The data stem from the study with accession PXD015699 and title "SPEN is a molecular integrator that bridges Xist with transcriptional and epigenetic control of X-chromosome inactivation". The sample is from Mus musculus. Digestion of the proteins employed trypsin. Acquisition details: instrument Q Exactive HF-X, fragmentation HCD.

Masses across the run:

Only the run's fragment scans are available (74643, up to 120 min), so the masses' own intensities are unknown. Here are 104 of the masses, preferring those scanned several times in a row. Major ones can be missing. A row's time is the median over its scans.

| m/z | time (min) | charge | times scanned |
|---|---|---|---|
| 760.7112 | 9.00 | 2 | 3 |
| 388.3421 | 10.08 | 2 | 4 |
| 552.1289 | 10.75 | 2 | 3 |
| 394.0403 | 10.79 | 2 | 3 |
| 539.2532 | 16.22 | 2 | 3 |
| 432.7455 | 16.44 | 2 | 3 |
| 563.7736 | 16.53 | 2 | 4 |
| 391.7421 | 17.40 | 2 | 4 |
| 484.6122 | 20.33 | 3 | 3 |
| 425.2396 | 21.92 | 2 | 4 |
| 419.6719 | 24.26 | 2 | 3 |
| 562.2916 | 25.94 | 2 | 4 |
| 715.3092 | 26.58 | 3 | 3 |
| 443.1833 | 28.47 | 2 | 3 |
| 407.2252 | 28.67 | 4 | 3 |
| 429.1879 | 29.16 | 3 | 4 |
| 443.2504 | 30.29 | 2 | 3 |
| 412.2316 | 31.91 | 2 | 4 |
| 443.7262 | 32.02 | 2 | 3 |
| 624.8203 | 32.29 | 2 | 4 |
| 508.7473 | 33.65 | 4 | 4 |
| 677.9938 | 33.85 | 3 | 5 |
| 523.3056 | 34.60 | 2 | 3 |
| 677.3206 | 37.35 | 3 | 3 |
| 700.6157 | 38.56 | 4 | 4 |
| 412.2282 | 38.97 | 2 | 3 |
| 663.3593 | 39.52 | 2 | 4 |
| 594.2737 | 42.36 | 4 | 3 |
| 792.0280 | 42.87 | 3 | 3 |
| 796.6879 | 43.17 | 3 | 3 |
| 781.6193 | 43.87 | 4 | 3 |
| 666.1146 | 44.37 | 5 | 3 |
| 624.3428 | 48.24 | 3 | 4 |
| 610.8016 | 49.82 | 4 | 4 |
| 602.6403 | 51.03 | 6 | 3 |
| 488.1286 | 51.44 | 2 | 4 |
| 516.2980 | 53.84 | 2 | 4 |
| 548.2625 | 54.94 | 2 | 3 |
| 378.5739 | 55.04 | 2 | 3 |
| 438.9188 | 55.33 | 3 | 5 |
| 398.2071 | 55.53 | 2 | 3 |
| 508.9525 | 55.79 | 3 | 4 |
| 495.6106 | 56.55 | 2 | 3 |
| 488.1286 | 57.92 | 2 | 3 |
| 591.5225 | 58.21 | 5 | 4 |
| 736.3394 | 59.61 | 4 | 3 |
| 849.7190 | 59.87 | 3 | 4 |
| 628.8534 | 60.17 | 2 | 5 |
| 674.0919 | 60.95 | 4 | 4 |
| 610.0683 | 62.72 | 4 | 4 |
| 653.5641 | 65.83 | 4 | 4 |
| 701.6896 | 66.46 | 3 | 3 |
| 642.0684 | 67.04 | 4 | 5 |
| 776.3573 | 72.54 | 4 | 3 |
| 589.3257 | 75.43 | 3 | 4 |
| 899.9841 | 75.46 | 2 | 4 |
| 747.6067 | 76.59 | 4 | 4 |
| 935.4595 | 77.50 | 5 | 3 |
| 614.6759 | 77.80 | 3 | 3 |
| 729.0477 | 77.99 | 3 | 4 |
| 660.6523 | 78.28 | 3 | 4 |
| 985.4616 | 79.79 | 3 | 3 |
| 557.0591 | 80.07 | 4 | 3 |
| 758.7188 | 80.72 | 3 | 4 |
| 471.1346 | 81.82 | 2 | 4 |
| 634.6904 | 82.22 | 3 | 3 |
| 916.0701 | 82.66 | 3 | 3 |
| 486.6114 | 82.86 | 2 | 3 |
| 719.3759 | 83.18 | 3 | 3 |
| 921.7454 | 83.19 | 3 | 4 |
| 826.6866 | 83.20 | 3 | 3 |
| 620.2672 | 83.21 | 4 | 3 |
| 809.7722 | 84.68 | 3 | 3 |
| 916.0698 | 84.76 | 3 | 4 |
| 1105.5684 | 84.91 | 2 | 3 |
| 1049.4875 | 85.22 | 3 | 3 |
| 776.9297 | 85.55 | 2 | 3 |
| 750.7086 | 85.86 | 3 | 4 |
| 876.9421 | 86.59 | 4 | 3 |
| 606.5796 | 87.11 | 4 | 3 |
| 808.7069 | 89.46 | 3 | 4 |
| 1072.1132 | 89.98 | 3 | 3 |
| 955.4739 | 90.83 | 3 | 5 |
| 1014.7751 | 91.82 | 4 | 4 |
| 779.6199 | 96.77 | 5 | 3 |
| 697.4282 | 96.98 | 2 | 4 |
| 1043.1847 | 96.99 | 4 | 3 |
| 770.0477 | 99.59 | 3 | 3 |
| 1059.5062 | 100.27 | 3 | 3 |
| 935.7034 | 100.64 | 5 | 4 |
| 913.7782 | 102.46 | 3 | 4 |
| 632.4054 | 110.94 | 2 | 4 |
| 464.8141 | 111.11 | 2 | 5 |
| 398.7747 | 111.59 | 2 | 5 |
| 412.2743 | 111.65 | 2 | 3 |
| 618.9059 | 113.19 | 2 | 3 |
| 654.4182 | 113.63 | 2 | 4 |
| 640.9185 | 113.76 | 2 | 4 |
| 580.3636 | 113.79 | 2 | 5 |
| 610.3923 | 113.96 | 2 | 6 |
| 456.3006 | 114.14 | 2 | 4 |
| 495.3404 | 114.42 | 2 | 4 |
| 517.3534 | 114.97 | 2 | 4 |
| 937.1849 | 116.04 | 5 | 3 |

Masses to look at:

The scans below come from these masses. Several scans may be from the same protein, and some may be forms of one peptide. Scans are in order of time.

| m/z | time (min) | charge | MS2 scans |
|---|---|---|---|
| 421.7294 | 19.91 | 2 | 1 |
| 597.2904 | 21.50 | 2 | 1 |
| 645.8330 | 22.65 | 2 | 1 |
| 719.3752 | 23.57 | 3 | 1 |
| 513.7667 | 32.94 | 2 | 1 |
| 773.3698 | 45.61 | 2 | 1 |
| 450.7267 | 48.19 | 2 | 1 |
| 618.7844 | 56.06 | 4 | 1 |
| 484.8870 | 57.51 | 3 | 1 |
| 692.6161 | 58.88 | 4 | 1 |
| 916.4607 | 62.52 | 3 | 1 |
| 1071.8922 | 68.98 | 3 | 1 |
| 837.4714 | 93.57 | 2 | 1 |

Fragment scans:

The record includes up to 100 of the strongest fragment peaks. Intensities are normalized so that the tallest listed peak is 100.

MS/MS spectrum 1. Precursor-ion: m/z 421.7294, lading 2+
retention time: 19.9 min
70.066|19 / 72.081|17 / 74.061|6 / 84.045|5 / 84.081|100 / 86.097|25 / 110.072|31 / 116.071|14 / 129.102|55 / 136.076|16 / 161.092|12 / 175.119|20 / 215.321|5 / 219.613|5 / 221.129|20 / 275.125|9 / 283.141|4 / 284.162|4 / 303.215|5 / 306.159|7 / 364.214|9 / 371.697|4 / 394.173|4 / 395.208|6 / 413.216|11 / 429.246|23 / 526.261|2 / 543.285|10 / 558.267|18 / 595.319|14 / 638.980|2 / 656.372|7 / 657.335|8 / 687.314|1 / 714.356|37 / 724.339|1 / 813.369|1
Proposed sequence: KGVYYGR
P(correct): 99%
Ion assignments: V immonium 72.081, K-NH3 immonium 84.081, Y immonium 136.076, y1 175.119, b5++ 306.159, y3 395.208, parent-NH3++ 413.216, y4 558.267, y5 657.335, y6 714.356

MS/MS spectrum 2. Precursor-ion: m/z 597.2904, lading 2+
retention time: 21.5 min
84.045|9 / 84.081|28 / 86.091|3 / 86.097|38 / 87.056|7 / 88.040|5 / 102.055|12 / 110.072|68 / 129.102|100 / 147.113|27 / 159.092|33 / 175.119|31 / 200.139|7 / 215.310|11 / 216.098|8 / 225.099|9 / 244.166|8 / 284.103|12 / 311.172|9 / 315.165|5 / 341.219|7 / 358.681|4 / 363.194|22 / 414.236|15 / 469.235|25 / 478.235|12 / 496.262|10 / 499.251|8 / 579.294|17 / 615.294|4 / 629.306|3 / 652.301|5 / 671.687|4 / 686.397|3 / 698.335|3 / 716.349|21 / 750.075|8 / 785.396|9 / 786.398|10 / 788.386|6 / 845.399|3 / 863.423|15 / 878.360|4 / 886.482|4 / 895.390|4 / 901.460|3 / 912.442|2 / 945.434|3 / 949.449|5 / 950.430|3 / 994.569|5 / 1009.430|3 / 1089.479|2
Proposed sequence: SDKFHTMATR
P(correct): 99%
Ion assignments: K-NH3 immonium 84.081, D immonium 88.040, H immonium 110.072, y1 175.119, y6++ 358.681, b4 478.235, y8++ 496.262, y5 579.294, b5 615.294, b6-H2O 698.335, b6 716.349, y7 863.423

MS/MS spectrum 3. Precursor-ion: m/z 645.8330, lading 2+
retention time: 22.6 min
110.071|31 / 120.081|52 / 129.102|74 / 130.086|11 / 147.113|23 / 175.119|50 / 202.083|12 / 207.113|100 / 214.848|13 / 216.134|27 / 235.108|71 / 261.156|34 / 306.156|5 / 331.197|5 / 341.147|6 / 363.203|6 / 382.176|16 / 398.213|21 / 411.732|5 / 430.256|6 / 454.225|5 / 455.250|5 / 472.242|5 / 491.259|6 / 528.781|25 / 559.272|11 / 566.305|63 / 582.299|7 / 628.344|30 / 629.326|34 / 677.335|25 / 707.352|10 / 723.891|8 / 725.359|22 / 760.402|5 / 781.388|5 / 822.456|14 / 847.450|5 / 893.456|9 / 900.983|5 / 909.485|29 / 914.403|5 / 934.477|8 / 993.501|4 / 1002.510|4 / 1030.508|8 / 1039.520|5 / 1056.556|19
Proposed sequence: SFFSKQPAHNK
P(correct): 99%
Ion assignments: H immonium 110.071, F immonium 120.081, y1-H2O 129.102, y1-NH3 130.086, y1 147.113, a2 207.113, int SK 216.134, b2 235.108, y2 261.156, int PAH 306.156, int FSK 363.203, b3 382.176, y3 398.213, y7++ 411.732, y8++ 455.250, int FSKQ 491.259, y9++ 528.781, y5 566.305, y6-NH3 677.335, b6-H2O 707.352, b6 725.359, y7 822.456, b8 893.456, y8 909.485, a9 1002.510, b9 1030.508, y9-NH3 1039.520, y9 1056.556

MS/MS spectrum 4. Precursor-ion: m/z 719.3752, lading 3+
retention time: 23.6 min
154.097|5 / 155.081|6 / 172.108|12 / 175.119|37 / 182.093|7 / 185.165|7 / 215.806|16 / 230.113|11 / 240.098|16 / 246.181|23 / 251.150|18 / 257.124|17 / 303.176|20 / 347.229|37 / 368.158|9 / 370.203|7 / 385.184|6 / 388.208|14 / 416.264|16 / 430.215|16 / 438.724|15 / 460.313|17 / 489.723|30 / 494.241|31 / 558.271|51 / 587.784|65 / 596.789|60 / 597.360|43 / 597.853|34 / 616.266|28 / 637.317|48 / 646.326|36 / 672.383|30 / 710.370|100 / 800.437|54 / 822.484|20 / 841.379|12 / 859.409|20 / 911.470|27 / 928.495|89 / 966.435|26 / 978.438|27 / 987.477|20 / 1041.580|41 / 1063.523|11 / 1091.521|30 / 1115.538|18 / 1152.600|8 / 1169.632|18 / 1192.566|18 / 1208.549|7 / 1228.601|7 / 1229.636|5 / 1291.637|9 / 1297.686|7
Proposed sequence: LHHQSQQQQIQQQQLQR
P(correct): 99%
Ion assignments: y1 175.119, b2 251.150, int QQ 257.124, y2 303.176, b3-H2O 370.203, int QQQ 385.184, b3 388.208, y3 416.264, b7++ 430.215, b8++ 494.241, b9++ 558.271, y5 672.383, y6 800.437, b7 859.409, y7-NH3 911.470, y7 928.495, b8 987.477, y8 1041.580, b9 1115.538, y9-NH3 1152.600, y9 1169.632, b10 1228.601, y10 1297.686
Probably co-isolated: EDSQRPGAHLTVK [z=2] - y2 246.181, y3 347.229, y4 460.313, b5 616.266, y8 822.484, b8 841.379, b9 978.438, b10 1091.521, b11 1192.566, b12 1291.637

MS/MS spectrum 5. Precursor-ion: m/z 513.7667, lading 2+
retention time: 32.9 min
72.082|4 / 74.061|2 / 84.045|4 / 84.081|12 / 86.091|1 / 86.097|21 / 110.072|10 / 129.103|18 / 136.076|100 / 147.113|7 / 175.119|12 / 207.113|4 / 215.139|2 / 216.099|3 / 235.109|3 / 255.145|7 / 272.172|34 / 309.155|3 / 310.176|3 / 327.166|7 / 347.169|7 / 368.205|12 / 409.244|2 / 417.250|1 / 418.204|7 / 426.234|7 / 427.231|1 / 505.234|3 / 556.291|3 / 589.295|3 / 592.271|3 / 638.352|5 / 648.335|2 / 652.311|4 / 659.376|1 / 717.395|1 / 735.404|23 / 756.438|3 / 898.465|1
Proposed sequence: AGYPTQVYK
P(correct): 99%
Ion assignments: V immonium 72.082, T immonium 74.061, Q-NH3 immonium 84.045, K-NH3 immonium 84.081, y1-H2O 129.103, Y immonium 136.076, y1 147.113, int PTQ-H2O 309.155, y2 310.176, int PTQ 327.166, y6++ 368.205, y3 409.244, int PTQV 426.234, int PTQVY 589.295, y5 638.352, y6-H2O 717.395, y6 735.404, y7 898.465

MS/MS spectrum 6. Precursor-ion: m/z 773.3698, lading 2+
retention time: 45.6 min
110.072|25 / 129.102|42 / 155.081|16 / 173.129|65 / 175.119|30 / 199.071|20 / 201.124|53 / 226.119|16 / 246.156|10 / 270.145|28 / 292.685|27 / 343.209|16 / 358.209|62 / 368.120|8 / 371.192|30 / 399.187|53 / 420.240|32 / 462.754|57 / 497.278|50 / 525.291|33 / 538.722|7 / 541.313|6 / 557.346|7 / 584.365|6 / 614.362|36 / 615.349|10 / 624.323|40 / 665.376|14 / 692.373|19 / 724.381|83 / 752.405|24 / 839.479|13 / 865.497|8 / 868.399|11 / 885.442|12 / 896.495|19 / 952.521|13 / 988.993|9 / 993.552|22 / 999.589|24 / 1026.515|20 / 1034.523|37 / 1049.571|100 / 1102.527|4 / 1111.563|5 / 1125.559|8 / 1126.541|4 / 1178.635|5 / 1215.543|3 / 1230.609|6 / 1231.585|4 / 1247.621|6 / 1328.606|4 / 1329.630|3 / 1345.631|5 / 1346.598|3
Proposed sequence: no reliable match

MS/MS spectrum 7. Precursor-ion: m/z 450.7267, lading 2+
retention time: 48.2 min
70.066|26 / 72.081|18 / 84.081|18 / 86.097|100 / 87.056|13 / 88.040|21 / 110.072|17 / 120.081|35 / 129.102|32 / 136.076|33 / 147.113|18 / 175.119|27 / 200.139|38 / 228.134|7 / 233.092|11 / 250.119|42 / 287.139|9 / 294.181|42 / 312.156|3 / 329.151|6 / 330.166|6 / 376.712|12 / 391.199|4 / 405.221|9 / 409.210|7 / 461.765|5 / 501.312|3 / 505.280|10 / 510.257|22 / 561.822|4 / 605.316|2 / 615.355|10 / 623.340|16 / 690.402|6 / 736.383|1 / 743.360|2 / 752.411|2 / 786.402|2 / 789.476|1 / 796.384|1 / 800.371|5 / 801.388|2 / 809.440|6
Proposed sequence: NYLTDFK
P(correct): 99%
Ion assignments: K-NH3 immonium 84.081, L/I immonium 86.097, a1 87.056, D immonium 88.040, F immonium 120.081, y1-H2O 129.102, Y immonium 136.076, y1 147.113, a2 250.119, y2 294.181, int LTD-H2O 312.156, int LTD 330.166, b3 391.199, y3 409.210, y4 510.257, y5 623.340, y6 786.402
Probably co-isolated: NLLSLGHNNIVR [z=3] - y1 175.119, b2 228.134, y4 501.312, y5 615.355, y6 752.411, y7 809.440

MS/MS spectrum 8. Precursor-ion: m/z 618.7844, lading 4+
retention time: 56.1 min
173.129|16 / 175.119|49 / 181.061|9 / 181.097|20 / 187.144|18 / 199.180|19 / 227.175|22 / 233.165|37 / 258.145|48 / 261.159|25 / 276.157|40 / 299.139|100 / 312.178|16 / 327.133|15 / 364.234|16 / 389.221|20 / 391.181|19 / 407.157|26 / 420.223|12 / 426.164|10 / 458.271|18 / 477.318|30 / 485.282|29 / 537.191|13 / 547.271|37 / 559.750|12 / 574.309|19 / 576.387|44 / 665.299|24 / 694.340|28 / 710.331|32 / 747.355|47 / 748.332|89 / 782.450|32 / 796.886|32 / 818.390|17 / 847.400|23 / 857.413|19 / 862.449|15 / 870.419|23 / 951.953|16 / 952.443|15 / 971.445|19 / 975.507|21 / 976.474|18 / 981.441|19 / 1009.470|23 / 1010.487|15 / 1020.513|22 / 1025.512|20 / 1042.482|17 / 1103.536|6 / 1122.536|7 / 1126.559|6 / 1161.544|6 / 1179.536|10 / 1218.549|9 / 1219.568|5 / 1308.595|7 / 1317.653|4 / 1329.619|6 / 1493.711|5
Proposed sequence: YYQDYFVGKEHANYFGVDEK
P(correct): 99%
Ion assignments: y2-H2O 258.145, y2 276.157, a2 299.139, b2 327.133, y3 391.181, int YQD 407.157, int DYF 426.164, y5 547.271, y6 694.340, y12-NH3++ 710.331, y13++ 747.355, y14++ 796.886, y7 857.413, y15++ 870.419, y16++ 951.953, y8 971.445, y17++ 1009.470, y9 1042.482, y10-H2O 1161.544, y10 1179.536, y11 1308.595, y13 1493.711

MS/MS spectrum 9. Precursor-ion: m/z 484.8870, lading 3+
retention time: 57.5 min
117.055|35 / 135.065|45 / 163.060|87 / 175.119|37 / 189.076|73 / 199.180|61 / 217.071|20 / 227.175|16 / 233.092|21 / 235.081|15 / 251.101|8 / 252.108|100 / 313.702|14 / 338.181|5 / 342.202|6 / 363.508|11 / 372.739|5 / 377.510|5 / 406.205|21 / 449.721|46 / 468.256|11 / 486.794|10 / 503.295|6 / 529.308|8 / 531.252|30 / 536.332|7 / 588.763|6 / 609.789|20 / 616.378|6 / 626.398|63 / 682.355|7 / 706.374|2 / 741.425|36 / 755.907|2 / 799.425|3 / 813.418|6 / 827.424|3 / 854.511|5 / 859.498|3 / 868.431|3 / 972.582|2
Proposed sequence: no peptide assigned

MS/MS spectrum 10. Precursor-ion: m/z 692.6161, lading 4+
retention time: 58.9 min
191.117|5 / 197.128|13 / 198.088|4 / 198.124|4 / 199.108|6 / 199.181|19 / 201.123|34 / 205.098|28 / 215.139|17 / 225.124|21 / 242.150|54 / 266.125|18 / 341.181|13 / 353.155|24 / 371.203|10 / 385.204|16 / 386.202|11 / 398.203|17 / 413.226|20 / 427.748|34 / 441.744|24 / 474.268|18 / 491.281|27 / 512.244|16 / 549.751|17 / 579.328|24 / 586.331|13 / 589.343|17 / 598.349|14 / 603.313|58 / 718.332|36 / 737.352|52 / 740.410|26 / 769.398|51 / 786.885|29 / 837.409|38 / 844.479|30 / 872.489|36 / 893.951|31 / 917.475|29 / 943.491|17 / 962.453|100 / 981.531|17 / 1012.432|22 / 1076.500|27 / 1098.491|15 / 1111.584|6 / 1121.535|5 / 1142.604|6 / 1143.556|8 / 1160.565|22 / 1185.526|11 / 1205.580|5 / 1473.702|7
Proposed sequence: LQFKDHIVLTVGPDKNPFDEAQQK
P(correct): 99%
Ion assignments: int LT-H2O 197.128, int TV 201.123, int LT 215.139, b2-NH3 225.124, b2 242.150, int PDK 341.181, b3-H2O 371.203, b6++ 385.204, y3-NH3 386.202, int GPDK 398.203, b7++ 441.744, y4 474.268, b8++ 491.281, b10-H2O++ 589.343, b10++ 598.349, y5 603.313, y6 718.332, y13++ 737.352, b6 769.398, y14++ 786.885, y15++ 837.409, y16++ 893.951, y17++ 943.491, y8 962.453, y9 1076.500, y13 1473.702

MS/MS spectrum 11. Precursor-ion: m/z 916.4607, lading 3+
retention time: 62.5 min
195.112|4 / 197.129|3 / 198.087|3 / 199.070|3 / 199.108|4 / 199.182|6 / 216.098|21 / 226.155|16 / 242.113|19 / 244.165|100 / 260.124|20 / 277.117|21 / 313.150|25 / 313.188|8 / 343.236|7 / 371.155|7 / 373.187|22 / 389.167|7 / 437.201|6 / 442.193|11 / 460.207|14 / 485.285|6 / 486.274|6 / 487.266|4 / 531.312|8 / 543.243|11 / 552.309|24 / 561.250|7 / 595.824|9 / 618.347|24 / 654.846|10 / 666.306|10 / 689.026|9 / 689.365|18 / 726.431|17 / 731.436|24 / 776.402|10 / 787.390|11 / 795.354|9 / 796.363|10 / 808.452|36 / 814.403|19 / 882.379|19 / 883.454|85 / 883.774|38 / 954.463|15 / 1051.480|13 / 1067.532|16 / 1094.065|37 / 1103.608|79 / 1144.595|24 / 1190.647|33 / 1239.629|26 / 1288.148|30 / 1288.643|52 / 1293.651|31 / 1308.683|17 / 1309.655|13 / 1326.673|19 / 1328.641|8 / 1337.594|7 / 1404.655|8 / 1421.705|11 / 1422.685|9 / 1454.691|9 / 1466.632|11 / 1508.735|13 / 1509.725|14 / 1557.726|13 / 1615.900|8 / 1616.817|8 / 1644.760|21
Proposed sequence: TASAETPRPSQLSQCSPFQLSTSVPK
P(correct): 98%
Ion assignments: int VP 197.129, int SQ-H2O 198.087, int TP 199.108, int SQ 216.098, y2-H2O 226.155, b3-H2O 242.113, y2 244.165, b3 260.124, b4-H2O 313.150, y3 343.236, int PFQ 373.187, int SAET 389.167, b5-H2O 442.193, b5 460.207, int PFQL 486.274, y5 531.312, b6-H2O 543.243, y10++ 552.309, b6 561.250, y11++ 595.824, y6 618.347, y7 731.436, b8 814.403, y20++ 1094.065, y10 1103.608, y21++ 1144.595, y11 1190.647, b12 1239.629, y24++ 1288.148, y24++ iso1 1288.643, y12 1293.651, b13-NH3 1309.655, b13 1326.673, y13 1421.705, y14 1508.735, b15 1557.726, b16 1644.760

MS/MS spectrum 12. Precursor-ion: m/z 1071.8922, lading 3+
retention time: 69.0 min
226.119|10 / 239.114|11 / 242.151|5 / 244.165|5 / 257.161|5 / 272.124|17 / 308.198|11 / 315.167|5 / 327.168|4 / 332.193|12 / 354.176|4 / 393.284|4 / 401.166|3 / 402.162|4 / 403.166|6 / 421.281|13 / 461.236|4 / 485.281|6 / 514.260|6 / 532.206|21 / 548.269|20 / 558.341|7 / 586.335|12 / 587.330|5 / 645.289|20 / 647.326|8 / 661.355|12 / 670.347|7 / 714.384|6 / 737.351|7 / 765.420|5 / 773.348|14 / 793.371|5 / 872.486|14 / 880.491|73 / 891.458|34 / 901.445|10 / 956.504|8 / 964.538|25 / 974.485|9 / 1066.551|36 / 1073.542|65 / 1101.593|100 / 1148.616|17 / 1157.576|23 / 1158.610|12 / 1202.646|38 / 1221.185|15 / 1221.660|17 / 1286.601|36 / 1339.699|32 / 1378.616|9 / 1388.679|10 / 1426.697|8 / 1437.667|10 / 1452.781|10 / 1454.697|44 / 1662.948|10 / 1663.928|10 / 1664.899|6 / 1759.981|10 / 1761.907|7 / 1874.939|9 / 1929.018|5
Proposed sequence: AAEMELQKQQEPAPPLLHTPLPFVSENAK
P(correct): 99%
Ion assignments: int HT 239.114, int LQ 242.151, int QK 257.161, b3 272.124, int PPL 308.198, y3-NH3 315.167, y3 332.193, int SENA 402.162, b4 403.166, int PPLL 421.281, y4 461.236, int KQQE 514.260, b5 532.206, y5 548.269, int PPLLH 558.341, b6 645.289, y6 647.326, y12-H2O++ 661.355, y12++ 670.347, b7 773.348, y16++ 880.491, y8 891.458, b8 901.445, y18++ 964.538, y10 1101.593, y21-NH3++ 1148.616, b10 1157.576, y11 1202.646, b11 1286.601, y12 1339.699, a13 1426.697, b13-NH3 1437.667, y13 1452.781, b13 1454.697, y15 1662.948, y16 1759.981, b16 1761.907, b17 1874.939

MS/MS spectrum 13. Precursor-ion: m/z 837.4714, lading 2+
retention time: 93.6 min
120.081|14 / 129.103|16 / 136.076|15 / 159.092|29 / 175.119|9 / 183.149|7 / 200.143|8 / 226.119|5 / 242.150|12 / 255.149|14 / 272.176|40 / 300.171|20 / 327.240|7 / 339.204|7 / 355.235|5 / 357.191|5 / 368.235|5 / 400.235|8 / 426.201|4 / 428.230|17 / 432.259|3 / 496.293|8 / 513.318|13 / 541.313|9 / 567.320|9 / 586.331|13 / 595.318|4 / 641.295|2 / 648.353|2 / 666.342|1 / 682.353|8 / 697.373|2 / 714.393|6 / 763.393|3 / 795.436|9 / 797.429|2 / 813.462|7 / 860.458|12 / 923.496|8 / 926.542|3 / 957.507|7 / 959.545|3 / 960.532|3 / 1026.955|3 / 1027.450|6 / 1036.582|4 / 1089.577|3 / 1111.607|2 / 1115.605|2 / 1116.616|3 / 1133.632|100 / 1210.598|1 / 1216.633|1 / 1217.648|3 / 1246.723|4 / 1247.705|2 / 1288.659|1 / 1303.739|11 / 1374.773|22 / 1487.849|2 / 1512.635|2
Proposed sequence: WLAGLPLQLSYLGSR
P(correct): 99%
Ion assignments: Y immonium 136.076, W immonium 159.092, y1 175.119, int LQ 242.150, a2 272.176, b2 300.171, int PLQ 339.204, int LQL 355.235, a4 400.235, b4 428.230, y4 432.259, a5 513.318, b5 541.313, y10++ 567.320, y5 595.318, y6 682.353, y7 795.436, y8 923.496, y9 1036.582, y10-NH3 1116.616, y10 1133.632, y11 1246.723, y12 1303.739, y13 1374.773, y14 1487.849

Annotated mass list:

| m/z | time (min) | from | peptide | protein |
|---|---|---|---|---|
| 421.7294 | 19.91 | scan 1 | KGVYYGR | Riox2 |
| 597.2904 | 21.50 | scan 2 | SDKFHTMATR | Sipa1l3 |
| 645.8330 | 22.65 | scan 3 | SFFSKQPAHNK | Sipa1l3 |
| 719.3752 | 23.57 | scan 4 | LHHQSQQQQIQQQQLQR | Med15 |
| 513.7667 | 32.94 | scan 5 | AGYPTQVYK | Sipa1l3 |
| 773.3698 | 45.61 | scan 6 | unassigned | - |
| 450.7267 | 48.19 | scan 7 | NYLTDFK | Tex10 |
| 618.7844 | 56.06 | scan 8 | YYQDYFVGKEHANYFGVDEK | Sipa1l3 |
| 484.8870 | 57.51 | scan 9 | unassigned | - |
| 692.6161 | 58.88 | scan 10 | LQFKDHIVLTVGPDKNPFDEAQQK | Riox2 |
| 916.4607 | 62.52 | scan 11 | TASAETPRPSQLSQCSPFQLSTSVPK | Sipa1l3 |
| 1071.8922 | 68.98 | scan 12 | AAEMELQKQQEPAPPLLHTPLPFVSENAK | Tgif2 |
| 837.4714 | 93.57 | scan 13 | WLAGLPLQLSYLGSR | Tex10 |

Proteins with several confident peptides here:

- Scans 1 and 10: 2 peptides of Ribosomal oxygenase 2 (Riox2, Q8CD15). These scans cover residues 92-98 and 366-389 of its 465 residues.
- Scans 2, 3, 5, 8 and 11: 5 peptides of Signal-induced proliferation-associated 1-like protein 3 (Sipa1l3, G3X9J0). These scans cover residues 497-516, 804-813 and 1403-1448 of its 1776 residues.
- Scans 7 and 13: 2 peptides of Testis-expressed protein 10 (Tex10, Q3URQ0). These scans cover residues 385-391 and 550-564 of its 928 residues.